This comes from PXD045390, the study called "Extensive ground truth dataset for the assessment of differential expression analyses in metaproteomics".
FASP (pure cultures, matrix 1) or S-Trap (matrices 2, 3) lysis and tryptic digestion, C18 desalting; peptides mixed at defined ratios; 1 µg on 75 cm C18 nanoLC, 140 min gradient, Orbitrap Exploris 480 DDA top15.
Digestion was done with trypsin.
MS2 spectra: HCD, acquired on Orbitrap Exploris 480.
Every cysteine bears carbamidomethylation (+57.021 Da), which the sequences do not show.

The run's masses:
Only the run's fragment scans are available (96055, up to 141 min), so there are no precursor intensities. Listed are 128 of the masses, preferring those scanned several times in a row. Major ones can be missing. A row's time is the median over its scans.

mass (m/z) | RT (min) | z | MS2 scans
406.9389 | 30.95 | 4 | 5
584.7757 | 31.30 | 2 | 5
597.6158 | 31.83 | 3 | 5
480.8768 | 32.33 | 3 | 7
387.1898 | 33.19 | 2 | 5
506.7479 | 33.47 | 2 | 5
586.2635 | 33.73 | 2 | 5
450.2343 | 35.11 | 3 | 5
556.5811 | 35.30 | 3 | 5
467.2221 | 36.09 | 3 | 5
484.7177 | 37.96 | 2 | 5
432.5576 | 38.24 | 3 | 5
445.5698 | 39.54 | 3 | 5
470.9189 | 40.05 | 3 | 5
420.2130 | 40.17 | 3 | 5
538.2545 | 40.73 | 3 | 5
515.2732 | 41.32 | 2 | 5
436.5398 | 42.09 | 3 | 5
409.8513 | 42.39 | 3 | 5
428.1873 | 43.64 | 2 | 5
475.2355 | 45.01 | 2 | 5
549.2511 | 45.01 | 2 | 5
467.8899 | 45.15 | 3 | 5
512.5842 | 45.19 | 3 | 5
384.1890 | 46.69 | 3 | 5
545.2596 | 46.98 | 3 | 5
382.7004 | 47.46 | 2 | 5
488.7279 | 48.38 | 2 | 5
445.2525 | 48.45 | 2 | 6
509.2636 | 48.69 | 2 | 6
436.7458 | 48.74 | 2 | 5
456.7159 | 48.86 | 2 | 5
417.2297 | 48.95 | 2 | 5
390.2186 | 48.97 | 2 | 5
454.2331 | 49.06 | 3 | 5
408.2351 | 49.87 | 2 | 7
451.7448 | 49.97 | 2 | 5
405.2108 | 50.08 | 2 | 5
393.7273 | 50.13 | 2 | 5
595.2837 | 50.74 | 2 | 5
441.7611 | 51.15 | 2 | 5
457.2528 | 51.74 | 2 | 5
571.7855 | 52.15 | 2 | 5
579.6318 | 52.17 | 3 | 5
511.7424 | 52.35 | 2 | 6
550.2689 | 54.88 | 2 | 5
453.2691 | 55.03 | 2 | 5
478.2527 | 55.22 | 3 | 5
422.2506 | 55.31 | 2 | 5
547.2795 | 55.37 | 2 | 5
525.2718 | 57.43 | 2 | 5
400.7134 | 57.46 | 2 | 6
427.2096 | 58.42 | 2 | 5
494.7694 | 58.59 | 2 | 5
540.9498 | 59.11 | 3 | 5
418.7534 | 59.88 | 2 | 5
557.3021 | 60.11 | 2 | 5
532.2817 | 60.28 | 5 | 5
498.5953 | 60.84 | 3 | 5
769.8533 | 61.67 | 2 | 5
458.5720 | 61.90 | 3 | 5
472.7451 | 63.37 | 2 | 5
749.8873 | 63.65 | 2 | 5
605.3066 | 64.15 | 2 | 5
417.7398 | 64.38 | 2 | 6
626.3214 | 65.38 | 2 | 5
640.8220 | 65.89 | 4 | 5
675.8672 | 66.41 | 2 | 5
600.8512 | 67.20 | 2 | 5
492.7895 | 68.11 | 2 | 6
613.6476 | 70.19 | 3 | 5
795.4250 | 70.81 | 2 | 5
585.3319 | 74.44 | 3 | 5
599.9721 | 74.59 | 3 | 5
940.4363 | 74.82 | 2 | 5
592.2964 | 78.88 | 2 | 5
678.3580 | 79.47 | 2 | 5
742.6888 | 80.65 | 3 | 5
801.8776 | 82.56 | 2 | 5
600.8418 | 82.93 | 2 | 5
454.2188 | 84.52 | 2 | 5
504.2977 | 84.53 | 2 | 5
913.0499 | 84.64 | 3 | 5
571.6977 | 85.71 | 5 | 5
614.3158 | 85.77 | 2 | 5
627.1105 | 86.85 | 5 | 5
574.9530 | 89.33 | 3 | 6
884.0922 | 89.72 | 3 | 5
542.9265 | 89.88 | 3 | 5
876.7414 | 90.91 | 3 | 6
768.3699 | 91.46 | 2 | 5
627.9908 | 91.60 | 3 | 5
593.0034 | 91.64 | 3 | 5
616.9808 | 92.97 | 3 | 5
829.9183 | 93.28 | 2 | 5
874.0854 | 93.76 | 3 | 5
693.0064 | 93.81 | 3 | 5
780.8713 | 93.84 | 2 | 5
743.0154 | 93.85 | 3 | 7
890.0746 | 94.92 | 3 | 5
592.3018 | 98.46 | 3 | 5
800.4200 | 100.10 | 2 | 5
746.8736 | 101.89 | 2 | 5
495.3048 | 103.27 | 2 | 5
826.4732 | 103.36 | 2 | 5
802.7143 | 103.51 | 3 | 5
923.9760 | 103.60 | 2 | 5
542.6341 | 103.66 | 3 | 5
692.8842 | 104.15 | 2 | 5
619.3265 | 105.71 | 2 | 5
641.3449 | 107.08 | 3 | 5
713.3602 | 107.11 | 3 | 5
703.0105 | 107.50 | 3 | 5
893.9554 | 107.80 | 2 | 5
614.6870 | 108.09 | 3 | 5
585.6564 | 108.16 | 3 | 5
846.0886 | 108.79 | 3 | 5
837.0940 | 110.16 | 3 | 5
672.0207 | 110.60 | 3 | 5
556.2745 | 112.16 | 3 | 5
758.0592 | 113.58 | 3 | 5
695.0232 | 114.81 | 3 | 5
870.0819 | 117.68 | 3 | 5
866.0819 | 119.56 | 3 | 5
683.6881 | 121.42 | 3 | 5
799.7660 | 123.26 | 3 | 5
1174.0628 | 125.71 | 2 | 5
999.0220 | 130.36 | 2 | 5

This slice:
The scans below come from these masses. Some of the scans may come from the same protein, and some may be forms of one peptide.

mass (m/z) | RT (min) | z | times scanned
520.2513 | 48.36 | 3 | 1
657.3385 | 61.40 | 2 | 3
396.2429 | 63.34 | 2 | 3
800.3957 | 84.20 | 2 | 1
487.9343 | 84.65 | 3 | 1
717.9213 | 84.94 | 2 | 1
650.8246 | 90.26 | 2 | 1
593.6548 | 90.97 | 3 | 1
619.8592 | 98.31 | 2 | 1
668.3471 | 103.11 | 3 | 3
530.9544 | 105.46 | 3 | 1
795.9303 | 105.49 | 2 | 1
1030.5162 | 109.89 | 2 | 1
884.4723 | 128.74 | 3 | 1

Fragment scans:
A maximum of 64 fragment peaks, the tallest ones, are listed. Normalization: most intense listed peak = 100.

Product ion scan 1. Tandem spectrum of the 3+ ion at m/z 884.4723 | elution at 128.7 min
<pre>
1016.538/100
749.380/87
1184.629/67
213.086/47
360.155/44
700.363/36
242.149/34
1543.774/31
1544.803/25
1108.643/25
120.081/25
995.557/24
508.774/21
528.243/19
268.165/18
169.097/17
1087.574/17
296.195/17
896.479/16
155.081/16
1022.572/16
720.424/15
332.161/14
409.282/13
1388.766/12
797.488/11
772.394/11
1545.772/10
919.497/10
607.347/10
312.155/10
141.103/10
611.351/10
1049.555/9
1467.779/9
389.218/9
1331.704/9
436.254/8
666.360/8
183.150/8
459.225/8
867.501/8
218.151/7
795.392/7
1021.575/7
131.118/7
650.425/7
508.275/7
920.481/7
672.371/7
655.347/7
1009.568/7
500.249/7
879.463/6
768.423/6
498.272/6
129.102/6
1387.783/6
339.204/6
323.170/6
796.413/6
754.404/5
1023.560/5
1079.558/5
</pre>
Top hit: LQFPDVPVVIPDFPAPGIPAYAEAK
Probability correct: 0.99
From: Lipopolysaccharide core galacturonosyltransferase RgtA (rgtA, Q1MJ96, Rhizobium johnstonii)
Peak labels: 218.151 = y2; 749.380 = y7; 919.497 = y9; 1016.538 = y10; 508.774 = y10 2+; 1087.574 = y11; 1184.629 = y12; 1331.704 = y13; 666.360 = y13 2+; 1543.774 = y15; 772.394 = y15 2+; 242.149 = b2; 389.218 = b3; 700.363 = b6; 896.479 = b8; 995.557 = b9; 1108.643 = b10; 1467.779 = b13; 129.102 = y1-H2O; 879.463 = b8-NH3; 672.371 = a6; 141.103 = int. PA-CO; 155.081 = int. PG; 169.097 = int. PA; 213.086 = int. PD; 268.165 = int. PGI; 296.195 = int. VPV; 312.155 = int. PDV; 323.170 = int. PAPG; 332.161 = int. PAY; 339.204 = int. APGI; 360.155 = int. FPD; 409.282 = int. PVVI; 436.254 = int. PAPGI; 459.225 = int. FPDV; 508.275 = int. PDVPV; 528.243 = int. PDFPA; 607.347 = int. PDVPVV; 120.081 = F immonium

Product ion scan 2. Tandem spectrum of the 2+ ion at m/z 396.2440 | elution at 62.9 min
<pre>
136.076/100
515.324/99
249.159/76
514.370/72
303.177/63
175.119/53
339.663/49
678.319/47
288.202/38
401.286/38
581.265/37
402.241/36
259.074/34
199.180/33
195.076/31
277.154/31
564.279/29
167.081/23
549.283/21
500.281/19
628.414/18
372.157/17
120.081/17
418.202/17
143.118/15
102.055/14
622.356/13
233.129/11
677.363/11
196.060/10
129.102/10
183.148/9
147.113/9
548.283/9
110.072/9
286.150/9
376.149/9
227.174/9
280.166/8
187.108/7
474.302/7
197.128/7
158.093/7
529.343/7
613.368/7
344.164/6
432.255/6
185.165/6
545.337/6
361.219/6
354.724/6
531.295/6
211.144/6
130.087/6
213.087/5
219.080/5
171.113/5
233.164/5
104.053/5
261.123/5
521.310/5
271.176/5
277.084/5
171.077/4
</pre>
Top hit: YLLVAGR
Probability correct: 0.85
Alternatives: anything else (0.15)
From: LacI family transcriptional regulator (pRL120555, Q1M3R0, Rhizobium johnstonii)
Peak labels: 175.119 = y1; 303.177 = y3; 402.241 = y4; 515.324 = y5; 628.414 = y6; 277.154 = b2; 158.093 = y1-NH3; 286.150 = y3-NH3; 249.159 = a2; 136.076 = Y immonium

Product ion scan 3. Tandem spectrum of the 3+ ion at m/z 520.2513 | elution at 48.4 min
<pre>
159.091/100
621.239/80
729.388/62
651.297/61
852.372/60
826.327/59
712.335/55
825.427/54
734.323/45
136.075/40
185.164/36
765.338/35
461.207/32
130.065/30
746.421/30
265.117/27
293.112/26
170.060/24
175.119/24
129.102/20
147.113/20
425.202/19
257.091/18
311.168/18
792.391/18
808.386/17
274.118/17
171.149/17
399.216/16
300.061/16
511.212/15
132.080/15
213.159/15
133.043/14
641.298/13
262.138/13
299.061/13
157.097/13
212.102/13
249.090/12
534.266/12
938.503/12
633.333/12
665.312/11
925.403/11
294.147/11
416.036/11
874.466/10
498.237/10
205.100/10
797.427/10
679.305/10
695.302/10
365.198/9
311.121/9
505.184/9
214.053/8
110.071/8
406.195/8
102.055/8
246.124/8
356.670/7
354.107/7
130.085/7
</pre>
Top hit: SGQRPDAILCGNDR
Probability correct: 0.90
From: LacI family transcriptional regulator (pRL120555, Q1M3R0, Rhizobium johnstonii)
Peak labels: 175.119 = y1; 461.207 = y4; 621.239 = y5; 311.121 = y5 2+; 734.323 = y6; 641.298 = b6; 712.335 = b7; 356.670 = b7 2+; 825.427 = b8; 938.503 = b9; 695.302 = b7-NH3; 808.386 = b8-NH3; 797.427 = a8; 133.043 = C(cam) immonium
Looks chimeric with: WSNPEYDK (2+), giving 147.113 = y1; 262.138 = y2; 274.118 = b2; 425.202 = y3; 651.297 = y5; 765.338 = y6; 852.372 = y7

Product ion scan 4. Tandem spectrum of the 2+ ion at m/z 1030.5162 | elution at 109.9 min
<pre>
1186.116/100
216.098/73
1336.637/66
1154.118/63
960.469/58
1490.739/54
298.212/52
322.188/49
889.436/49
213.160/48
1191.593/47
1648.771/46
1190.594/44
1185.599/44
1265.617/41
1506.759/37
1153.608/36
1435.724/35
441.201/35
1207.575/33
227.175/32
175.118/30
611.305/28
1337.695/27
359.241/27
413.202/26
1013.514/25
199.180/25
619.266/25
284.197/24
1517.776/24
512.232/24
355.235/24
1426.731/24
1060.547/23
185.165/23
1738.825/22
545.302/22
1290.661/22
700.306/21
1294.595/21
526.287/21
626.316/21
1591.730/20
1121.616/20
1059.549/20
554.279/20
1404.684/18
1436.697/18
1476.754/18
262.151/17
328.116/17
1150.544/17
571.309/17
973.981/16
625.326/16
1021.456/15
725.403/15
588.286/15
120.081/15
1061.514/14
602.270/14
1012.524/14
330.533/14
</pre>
Top hit: IPDDIAVASFDNQVEIASR
Probability correct: 0.45
Alternatives: IPDDIAVASFDNQVELASR (0.45)
The sequence fits with Ile and with Leu.
From: LacI family transcriptional regulator (pRL120555, Q1M3R0, Rhizobium johnstonii)
Peak labels (top candidate): 175.118 = y1; 262.151 = y2; 1265.617 = y11; 1336.637 = y12; 1435.724 = y13; 1506.759 = y14; 973.981 = y18 2+; 441.201 = b4; 554.279 = b5; 625.326 = b6; 1013.514 = y9-H2O; 413.202 = a4; 526.287 = a5; 120.081 = F immonium
Looks chimeric with: LIALGDADVMVAGGTESPVSR (2+), giving 227.175 = b2; 298.212 = b3; 545.302 = y5; 889.436 = y9; 1059.549 = y11; 1190.594 = y12; 1404.684 = y14

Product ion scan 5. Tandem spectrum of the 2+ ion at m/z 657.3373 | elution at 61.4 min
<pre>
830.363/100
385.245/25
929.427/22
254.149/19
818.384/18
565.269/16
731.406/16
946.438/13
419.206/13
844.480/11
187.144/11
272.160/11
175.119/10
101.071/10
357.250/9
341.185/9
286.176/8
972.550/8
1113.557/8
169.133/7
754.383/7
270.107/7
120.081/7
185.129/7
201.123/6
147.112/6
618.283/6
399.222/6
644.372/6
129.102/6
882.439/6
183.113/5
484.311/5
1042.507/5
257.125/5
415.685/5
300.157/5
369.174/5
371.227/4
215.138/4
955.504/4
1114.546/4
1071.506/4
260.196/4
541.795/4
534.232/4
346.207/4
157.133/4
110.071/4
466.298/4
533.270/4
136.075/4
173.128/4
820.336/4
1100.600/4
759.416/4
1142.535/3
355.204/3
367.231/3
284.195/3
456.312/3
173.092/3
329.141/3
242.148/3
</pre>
Top hit: VTALVPDEEGGAR
Probability correct: 0.99
From: LacI family transcriptional regulator (pRL120555, Q1M3R0, Rhizobium johnstonii)
Peak labels: 175.119 = y1; 618.283 = y6; 830.363 = y8; 415.685 = y8 2+; 929.427 = y9; 1042.507 = y10; 1113.557 = y11; 201.123 = b2; 272.160 = b3; 385.245 = b4; 484.311 = b5; 183.113 = b2-H2O; 254.149 = b3-H2O; 367.231 = b4-H2O; 466.298 = b5-H2O; 173.128 = a2; 357.250 = a4; 157.133 = int. AL-CO; 173.092 = int. TA; 185.129 = int. AL; 284.195 = int. ALV; 286.176 = int. TAL
Looks chimeric with: TLQQLSGQIAQK (2+), giving 147.112 = y1; 215.138 = b2; 346.207 = y3; 644.372 = y6; 731.406 = y7; 972.550 = y9; 1100.600 = y10

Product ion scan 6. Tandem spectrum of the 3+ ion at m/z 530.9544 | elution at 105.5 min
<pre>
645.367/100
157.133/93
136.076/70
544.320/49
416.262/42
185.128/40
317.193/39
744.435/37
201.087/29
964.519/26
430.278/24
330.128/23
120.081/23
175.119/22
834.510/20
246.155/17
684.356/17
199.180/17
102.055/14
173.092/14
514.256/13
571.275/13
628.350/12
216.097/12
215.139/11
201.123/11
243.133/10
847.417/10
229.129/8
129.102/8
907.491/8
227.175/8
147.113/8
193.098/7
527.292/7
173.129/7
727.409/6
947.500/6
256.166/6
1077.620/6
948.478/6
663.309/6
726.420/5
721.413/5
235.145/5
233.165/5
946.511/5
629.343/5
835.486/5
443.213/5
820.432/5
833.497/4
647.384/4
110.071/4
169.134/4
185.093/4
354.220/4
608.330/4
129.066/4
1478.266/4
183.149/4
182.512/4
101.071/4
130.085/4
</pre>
Top hit: AIAEELGYVTNLAAR
Probability correct: 0.99
From: LacI family transcriptional regulator (pRL120555, Q1M3R0, Rhizobium johnstonii)
Peak labels: 175.119 = y1; 246.155 = y2; 317.193 = y3; 430.278 = y4; 544.320 = y5; 645.367 = y6; 744.435 = y7; 907.491 = y8; 964.519 = y9; 185.128 = b2; 256.166 = b3; 684.356 = b7; 847.417 = b8; 229.129 = y2-NH3; 527.292 = y5-NH3; 726.420 = y7-H2O; 727.409 = y7-NH3; 946.511 = y9-H2O; 947.500 = y9-NH3; 157.133 = a2; 173.092 = int. AE-CO; 173.129 = int. VT-CO; 201.087 = int. AE; 201.123 = int. VT; 215.139 = int. EL-CO; 216.097 = int. TN; 243.133 = int. EL; 330.128 = int. AEE; 443.213 = int. IAEE; 102.055 = E immonium; 136.076 = Y immonium

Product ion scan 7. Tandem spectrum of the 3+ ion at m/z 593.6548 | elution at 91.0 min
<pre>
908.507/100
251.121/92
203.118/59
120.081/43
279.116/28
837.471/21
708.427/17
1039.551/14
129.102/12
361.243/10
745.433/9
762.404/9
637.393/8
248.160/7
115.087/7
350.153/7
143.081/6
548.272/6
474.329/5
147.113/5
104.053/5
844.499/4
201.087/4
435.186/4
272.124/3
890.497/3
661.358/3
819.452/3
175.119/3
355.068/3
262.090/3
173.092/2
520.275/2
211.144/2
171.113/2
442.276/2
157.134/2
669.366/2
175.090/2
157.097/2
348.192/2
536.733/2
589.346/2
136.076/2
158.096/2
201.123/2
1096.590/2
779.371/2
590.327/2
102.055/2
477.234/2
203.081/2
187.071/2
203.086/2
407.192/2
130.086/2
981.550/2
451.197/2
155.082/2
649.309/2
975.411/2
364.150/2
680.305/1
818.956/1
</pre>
Top hit: AALGEAGIDHVGVFPAVR
Probability correct: 0.99
From: LacI family transcriptional regulator (pRL120555, Q1M3R0, Rhizobium johnstonii)
Peak labels: 175.119 = y1; 442.276 = y4; 589.346 = y5; 745.433 = y7; 844.499 = y8; 981.550 = y9; 1096.590 = y10; 669.366 = y13 2+; 762.404 = y15 2+; 818.956 = y16 2+; 143.081 = b2; 115.087 = a2; 102.055 = E immonium; 120.081 = F immonium; 819.452 = y16 2+ iso1
Looks chimeric with: FMAEAYILTK (2+), giving 147.113 = y1; 248.160 = y2; 279.116 = b2; 350.153 = b3; 361.243 = y3; 474.329 = y4; 637.393 = y5; 708.427 = y6; 837.471 = y7; 908.507 = y8; 1039.551 = y9

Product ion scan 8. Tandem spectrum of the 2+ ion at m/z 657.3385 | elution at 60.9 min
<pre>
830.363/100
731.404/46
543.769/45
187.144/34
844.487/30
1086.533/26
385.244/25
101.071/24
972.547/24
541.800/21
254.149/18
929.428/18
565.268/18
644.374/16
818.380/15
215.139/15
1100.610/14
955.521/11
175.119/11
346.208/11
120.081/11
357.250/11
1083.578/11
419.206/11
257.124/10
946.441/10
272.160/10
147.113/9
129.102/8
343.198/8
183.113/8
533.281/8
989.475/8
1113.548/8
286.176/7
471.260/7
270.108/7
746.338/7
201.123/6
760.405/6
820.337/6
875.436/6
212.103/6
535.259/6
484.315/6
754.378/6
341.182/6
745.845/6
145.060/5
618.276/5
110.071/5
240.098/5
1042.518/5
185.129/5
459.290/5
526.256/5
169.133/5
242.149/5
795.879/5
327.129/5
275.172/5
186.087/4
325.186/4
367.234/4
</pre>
Same precursor as scan 5 and at about the same time. The peaks in common include scan 5's b4, b5, y1, y6, y8, y9, y10 and y11.
Top hit: VTALVPDEEGGAR
Probability correct: 0.99
From: LacI family transcriptional regulator (pRL120555, Q1M3R0, Rhizobium johnstonii)
Peak labels: 175.119 = y1; 618.276 = y6; 830.363 = y8; 929.428 = y9; 1042.518 = y10; 1113.548 = y11; 201.123 = b2; 272.160 = b3; 385.244 = b4; 484.315 = b5; 183.113 = b2-H2O; 254.149 = b3-H2O; 367.234 = b4-H2O; 357.250 = a4; 186.087 = int. GGA; 286.176 = int. TAL
Looks chimeric with: TLQQLSGQIAQK (2+), giving 147.113 = y1; 215.139 = b2; 275.172 = y2; 343.198 = b3; 346.208 = y3; 459.290 = y4; 644.374 = y6; 731.404 = y7; 844.487 = y8; 972.547 = y9; 1100.610 = y10

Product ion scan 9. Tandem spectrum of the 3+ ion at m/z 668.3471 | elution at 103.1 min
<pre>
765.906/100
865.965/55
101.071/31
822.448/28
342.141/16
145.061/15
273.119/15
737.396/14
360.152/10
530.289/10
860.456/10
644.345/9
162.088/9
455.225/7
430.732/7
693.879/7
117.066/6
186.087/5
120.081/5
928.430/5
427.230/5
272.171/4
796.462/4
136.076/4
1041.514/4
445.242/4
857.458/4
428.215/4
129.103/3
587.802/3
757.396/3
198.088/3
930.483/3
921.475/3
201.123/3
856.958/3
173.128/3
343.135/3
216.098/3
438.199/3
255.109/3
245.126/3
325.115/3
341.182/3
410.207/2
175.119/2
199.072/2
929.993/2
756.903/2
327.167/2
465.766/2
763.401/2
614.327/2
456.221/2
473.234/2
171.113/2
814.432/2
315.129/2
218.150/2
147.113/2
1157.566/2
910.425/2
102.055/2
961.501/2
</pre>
Top hit: SGQSIGSVLDEVQQFRPR
Probability correct: 0.99
From: LacI family transcriptional regulator (pRL120555, Q1M3R0, Rhizobium johnstonii)
Peak labels: 175.119 = y1; 272.171 = y2; 465.766 = y7 2+; 530.289 = y8 2+; 587.802 = y9 2+; 644.345 = y10 2+; 693.879 = y11 2+; 737.396 = y12 2+; 765.906 = y13 2+; 822.448 = y14 2+; 865.965 = y15 2+; 929.993 = y16 2+; 145.061 = b2; 273.119 = b3; 360.152 = b4; 473.234 = b5; 814.432 = y6-NH3; 1157.566 = y9-NH3; 756.903 = y13-H2O 2+; 757.396 = y13-NH3 2+; 856.958 = y15-H2O 2+; 857.458 = y15-NH3 2+; 921.475 = y16-NH3 2+; 255.109 = b3-H2O; 342.141 = b4-H2O; 455.225 = b5-H2O; 117.066 = a2; 245.126 = a3; 445.242 = a5; 171.113 = int. IG; 173.128 = int. SI-CO; 186.087 = int. GQ; 198.088 = int. QS-H2O; 201.123 = int. SI; 216.098 = int. QS; 101.071 = Q immonium; 102.055 = E immonium; 120.081 = F immonium
Looks chimeric with: LFAHEWSGITPDIM[+15.9949]AVAK (3+), giving 147.113 = y1; 218.150 = y2; 763.401 = y7; 860.456 = y8; 928.430 = b8; 961.501 = y9; 1041.514 = b9

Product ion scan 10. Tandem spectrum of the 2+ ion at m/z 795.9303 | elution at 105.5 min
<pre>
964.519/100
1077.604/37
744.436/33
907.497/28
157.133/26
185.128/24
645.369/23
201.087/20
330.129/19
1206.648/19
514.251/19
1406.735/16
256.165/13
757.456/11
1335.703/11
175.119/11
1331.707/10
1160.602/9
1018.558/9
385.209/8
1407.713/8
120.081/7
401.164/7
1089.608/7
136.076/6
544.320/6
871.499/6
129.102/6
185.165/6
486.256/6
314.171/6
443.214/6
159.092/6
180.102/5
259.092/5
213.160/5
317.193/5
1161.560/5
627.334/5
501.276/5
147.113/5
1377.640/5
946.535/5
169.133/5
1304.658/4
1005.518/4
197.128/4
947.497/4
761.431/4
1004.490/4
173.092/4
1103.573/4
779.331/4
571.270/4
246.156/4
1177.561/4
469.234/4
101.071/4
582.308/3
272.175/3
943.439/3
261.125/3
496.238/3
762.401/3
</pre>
The same neutral mass as scan 6, in a different charge state and at about the same time. The peaks in common include scan 6's y1, y2, y3, y5, y6, y7, y8 and y9.
Top hit: AIAEELGYVTNLAAR
Probability correct: 0.99
From: LacI family transcriptional regulator (pRL120555, Q1M3R0, Rhizobium johnstonii)
Peak labels: 175.119 = y1; 246.156 = y2; 317.193 = y3; 544.320 = y5; 645.369 = y6; 744.436 = y7; 907.497 = y8; 964.519 = y9; 1077.604 = y10; 1206.648 = y11; 1406.735 = y13; 185.128 = b2; 256.165 = b3; 385.209 = b4; 514.251 = b5; 627.334 = b6; 947.497 = y9-NH3; 496.238 = b5-H2O; 157.133 = a2; 486.256 = a5; 173.092 = int. AE-CO; 201.087 = int. AE; 259.092 = int. EE; 314.171 = int. IAE; 330.129 = int. AEE; 443.214 = int. IAEE; 136.076 = Y immonium
Looks chimeric with: LM[+15.9949]GNAAFNPISALTR (2+), giving 261.125 = b2; 757.456 = y7; 871.499 = y8; 1089.608 = y10; 1331.707 = y13

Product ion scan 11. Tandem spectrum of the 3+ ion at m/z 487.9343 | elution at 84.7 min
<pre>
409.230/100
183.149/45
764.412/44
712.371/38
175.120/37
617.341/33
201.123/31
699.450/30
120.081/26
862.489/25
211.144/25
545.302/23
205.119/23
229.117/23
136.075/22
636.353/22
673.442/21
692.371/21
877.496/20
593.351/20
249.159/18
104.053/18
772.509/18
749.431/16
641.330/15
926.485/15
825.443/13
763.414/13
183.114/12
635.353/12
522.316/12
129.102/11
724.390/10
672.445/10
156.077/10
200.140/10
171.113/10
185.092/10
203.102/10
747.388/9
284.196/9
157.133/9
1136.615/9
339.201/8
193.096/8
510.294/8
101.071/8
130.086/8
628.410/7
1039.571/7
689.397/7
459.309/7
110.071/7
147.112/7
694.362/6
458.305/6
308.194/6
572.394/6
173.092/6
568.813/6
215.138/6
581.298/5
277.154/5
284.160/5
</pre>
Top hit: LDPPLTTMALPHR
Probability correct: 0.99
From: LacI family transcriptional regulator (pRL120555, Q1M3R0, Rhizobium johnstonii)
Peak labels: 175.120 = y1; 409.230 = y3; 205.119 = y3 2+; 522.316 = y4; 593.351 = y5; 724.390 = y6; 825.443 = y7; 926.485 = y8; 1039.571 = y9; 1136.615 = y10; 568.813 = y10 2+; 617.341 = y11 2+; 229.117 = b2; 201.123 = a2; 308.194 = int. PPL; 510.294 = int. PPLTT; 641.330 = int. PPLTTM; 104.053 = M immonium; 110.071 = H immonium

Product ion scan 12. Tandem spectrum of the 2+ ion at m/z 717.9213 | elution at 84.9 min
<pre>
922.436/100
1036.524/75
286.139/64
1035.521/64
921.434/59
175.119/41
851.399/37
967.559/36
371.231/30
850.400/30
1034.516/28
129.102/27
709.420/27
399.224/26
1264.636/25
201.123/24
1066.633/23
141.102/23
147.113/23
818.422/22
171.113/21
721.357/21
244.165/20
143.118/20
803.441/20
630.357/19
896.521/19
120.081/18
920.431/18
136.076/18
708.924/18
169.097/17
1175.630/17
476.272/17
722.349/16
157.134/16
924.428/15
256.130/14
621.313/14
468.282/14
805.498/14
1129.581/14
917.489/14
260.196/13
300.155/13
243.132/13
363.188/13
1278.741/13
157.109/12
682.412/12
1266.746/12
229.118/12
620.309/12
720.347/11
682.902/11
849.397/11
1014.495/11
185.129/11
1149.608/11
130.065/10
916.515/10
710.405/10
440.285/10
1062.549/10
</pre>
Top hit: APSLVASHVEALLK
Probability correct: 0.99
From: LacI family transcriptional regulator (pRL120555, Q1M3R0, Rhizobium johnstonii)
Peak labels: 147.113 = y1; 260.196 = y2; 896.521 = y8; 967.559 = y9; 1066.633 = y10; 1266.746 = y12; 682.412 = y13 2+; 169.097 = b2; 256.130 = b3; 468.282 = b5; 1062.549 = b11; 1175.630 = b12; 129.102 = y1-H2O; 141.102 = a2; 440.285 = a5; 708.924 = parent-H2O 2+; 709.420 = parent-H2O 2+ iso1
Looks chimeric with: VADIIAETSEIDR (2+), giving 171.113 = b2; 175.119 = y1; 286.139 = b3; 399.224 = b4; 849.397 = y7; 920.431 = y8

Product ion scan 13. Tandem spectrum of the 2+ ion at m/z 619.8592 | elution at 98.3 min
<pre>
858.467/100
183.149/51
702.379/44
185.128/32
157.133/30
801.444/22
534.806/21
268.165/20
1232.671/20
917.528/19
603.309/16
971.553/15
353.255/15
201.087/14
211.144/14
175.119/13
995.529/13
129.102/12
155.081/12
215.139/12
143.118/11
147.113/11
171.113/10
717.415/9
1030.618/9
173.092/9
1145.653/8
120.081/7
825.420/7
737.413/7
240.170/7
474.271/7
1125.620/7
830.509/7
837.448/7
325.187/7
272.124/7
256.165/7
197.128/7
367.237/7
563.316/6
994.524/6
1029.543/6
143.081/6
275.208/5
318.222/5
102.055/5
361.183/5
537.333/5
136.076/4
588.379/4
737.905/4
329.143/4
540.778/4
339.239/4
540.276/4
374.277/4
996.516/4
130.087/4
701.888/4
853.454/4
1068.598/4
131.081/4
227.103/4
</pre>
Top hit: LGPIGVVELADR
Probability correct: 0.99
From: MarR family transcriptional regulator (RL2320, Q1MGV8, Rhizobium johnstonii)
Peak labels: 175.119 = y1; 361.183 = y3; 474.271 = y4; 603.309 = y5; 702.379 = y6; 801.444 = y7; 858.467 = y8; 971.553 = y9; 1068.598 = y10; 534.806 = y10 2+; 1125.620 = y11; 563.316 = y11 2+; 171.113 = b2; 268.165 = b3; 537.333 = b6; 143.118 = a2; 240.170 = a3; 155.081 = int. GP; 183.149 = int. PI-CO; 211.144 = int. PI; 325.187 = int. GPIG; 102.055 = E immonium
Looks chimeric with: LAAEAGLSDLSLEDVVKK (3+), giving 147.113 = y1; 185.128 = b2; 256.165 = b3; 275.208 = y2; 374.277 = y3; 717.415 = y6; 917.528 = y8; 1030.618 = y9; 1232.671 = y11

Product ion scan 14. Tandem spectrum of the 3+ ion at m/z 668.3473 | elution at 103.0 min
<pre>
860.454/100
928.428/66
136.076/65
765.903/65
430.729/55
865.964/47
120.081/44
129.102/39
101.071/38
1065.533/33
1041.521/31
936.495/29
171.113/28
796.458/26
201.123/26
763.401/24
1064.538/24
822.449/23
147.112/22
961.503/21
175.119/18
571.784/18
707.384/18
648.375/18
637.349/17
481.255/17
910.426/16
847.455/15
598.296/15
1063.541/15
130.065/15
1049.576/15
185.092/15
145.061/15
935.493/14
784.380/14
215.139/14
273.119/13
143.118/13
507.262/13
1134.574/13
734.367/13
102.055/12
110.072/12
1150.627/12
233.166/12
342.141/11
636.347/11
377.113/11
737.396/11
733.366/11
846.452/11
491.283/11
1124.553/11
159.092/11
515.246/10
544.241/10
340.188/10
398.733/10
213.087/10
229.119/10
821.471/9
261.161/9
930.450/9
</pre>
The same precursor as scan 9 and at about the same time. Recurring here: scan 9's b2, b3, y1, y12 2+, y13 2+, y14 2+ and y15 2+.
Top hit: SGQSIGSVLDEVQQFRPR
Probability correct: 0.90
From: LacI family transcriptional regulator (pRL120555, Q1M3R0, Rhizobium johnstonii)
Peak labels: 175.119 = y1; 737.396 = y12 2+; 765.903 = y13 2+; 822.449 = y14 2+; 865.964 = y15 2+; 145.061 = b2; 273.119 = b3; 342.141 = b4-H2O; 101.071 = Q immonium; 102.055 = E immonium; 120.081 = F immonium
Looks chimeric with: LFAHEWSGITPDIM[+15.9949]AVAK (3+), giving 147.112 = y1; 261.161 = b2; 598.296 = b5; 648.375 = y6; 763.401 = y7; 784.380 = b6; 860.454 = y8; 928.428 = b8; 961.503 = y9; 1041.521 = b9

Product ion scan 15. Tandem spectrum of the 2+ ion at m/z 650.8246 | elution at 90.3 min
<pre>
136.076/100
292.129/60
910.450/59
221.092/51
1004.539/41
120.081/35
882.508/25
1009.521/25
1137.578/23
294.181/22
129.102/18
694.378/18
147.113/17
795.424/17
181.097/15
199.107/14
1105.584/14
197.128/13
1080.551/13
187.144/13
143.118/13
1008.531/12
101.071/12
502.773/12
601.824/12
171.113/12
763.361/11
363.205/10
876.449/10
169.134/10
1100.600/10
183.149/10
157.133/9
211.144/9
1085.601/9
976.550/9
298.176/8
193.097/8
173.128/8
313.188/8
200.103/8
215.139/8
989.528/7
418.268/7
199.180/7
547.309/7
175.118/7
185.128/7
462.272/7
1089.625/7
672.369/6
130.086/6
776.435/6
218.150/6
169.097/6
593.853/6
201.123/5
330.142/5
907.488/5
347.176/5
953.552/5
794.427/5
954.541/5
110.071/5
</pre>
Top hit: YGAVDTFESLAK
Probability correct: 0.99
From: Transmembrane exopolysaccharide production protein (RL0665, Q1MLJ4, Rhizobium johnstonii)
Peak labels: 147.113 = y1; 218.150 = y2; 418.268 = y4; 547.309 = y5; 694.378 = y6; 795.424 = y7; 910.450 = y8; 1009.521 = y9; 1080.551 = y10; 1137.578 = y11; 221.092 = b2; 292.129 = b3; 129.102 = y1-H2O; 130.086 = y1-NH3; 201.123 = y2-NH3; 193.097 = a2; 143.118 = int. AV-CO; 157.133 = int. LA-CO; 171.113 = int. AV; 185.128 = int. LA; 120.081 = F immonium; 136.076 = Y immonium
Looks chimeric with: VPTPNVSVVDFK (2+), giving 197.128 = b2; 294.181 = y2; 298.176 = b3; 907.488 = y8; 1004.539 = y9; 1008.531 = b10; 1105.584 = y10

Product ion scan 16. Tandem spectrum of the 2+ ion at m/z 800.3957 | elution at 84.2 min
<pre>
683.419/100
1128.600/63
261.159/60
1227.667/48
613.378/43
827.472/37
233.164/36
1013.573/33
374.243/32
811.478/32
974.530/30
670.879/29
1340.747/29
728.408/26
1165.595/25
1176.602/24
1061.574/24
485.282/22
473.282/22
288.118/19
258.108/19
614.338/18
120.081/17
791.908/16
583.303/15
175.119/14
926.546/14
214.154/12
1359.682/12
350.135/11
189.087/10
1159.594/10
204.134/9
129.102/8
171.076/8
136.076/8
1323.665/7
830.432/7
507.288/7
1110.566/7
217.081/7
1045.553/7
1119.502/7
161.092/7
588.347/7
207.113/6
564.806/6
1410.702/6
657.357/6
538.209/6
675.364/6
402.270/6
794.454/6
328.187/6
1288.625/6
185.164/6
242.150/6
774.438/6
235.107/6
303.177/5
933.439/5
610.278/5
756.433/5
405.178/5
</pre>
Top hit: STSFDSYQPIGLQR isolated at M+1
Probability correct: 0.99
From: Transmembrane exopolysaccharide production protein (RL0665, Q1MLJ4, Rhizobium johnstonii)
Peak labels: 175.119 = y1; 303.177 = y2; 473.282 = y4; 683.419 = y6; 811.478 = y7; 1061.574 = y9; 1176.602 = y10; 1323.665 = y11; 1410.702 = y12; 189.087 = b2; 538.209 = b5; 794.454 = y7-NH3; 171.076 = b2-H2O; 258.108 = b3-H2O; 405.178 = b4-H2O; 161.092 = a2; 350.135 = int. SFD; 120.081 = F immonium; 136.076 = Y immonium

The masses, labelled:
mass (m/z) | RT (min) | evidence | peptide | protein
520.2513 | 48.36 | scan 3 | SGQRPDAILCGNDR | LacI family transcriptional regulator (Q1M3R0)
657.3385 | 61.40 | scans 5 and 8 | VTALVPDEEGGAR | LacI family transcriptional regulator (Q1M3R0)
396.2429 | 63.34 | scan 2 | YLLVAGR | LacI family transcriptional regulator (Q1M3R0)
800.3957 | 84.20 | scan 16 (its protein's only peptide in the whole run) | STSFDSYQPIGLQR isolated at M+1 | Transmembrane exopolysaccharide production protein (Q1MLJ4) (rests on one peptide)
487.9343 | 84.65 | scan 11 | LDPPLTTMALPHR | LacI family transcriptional regulator (Q1M3R0)
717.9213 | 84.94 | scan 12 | APSLVASHVEALLK | LacI family transcriptional regulator (Q1M3R0)
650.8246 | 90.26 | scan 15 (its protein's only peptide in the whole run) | YGAVDTFESLAK | Transmembrane exopolysaccharide production protein (Q1MLJ4) (rests on one peptide)
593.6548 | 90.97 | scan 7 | AALGEAGIDHVGVFPAVR | LacI family transcriptional regulator (Q1M3R0)
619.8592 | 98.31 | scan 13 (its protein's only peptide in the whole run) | LGPIGVVELADR | MarR family transcriptional regulator (Q1MGV8) (rests on one peptide)
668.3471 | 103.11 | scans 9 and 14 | SGQSIGSVLDEVQQFRPR | LacI family transcriptional regulator (Q1M3R0)
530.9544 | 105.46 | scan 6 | AIAEELGYVTNLAAR | LacI family transcriptional regulator (Q1M3R0)
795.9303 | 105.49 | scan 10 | AIAEELGYVTNLAAR | LacI family transcriptional regulator (Q1M3R0)
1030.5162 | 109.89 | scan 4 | IPDDIAVASFDNQVEIASR (I or L uncertain) | LacI family transcriptional regulator (Q1M3R0)
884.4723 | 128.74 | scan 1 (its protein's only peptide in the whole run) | LQFPDVPVVIPDFPAPGIPAYAEAK | rgtA (rests on one peptide)

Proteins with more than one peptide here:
- Scans 2, 3, 4, 5, 6, 7, 8, 9, 10, 11, 12 and 14: 9 peptides of LacI family transcriptional regulator (pRL120555, Q1M3R0, Rhizobium johnstonii). These scans cover residues 44-58, 106-123, 158-170, 175-181, 204-221, 229-256 and 272-303 of its 336 residues.
- Scans 15 and 16: 2 peptides of Transmembrane exopolysaccharide production protein (RL0665, Q1MLJ4, Rhizobium johnstonii). These scans cover residues 2-15 and 143-154 of its 451 residues.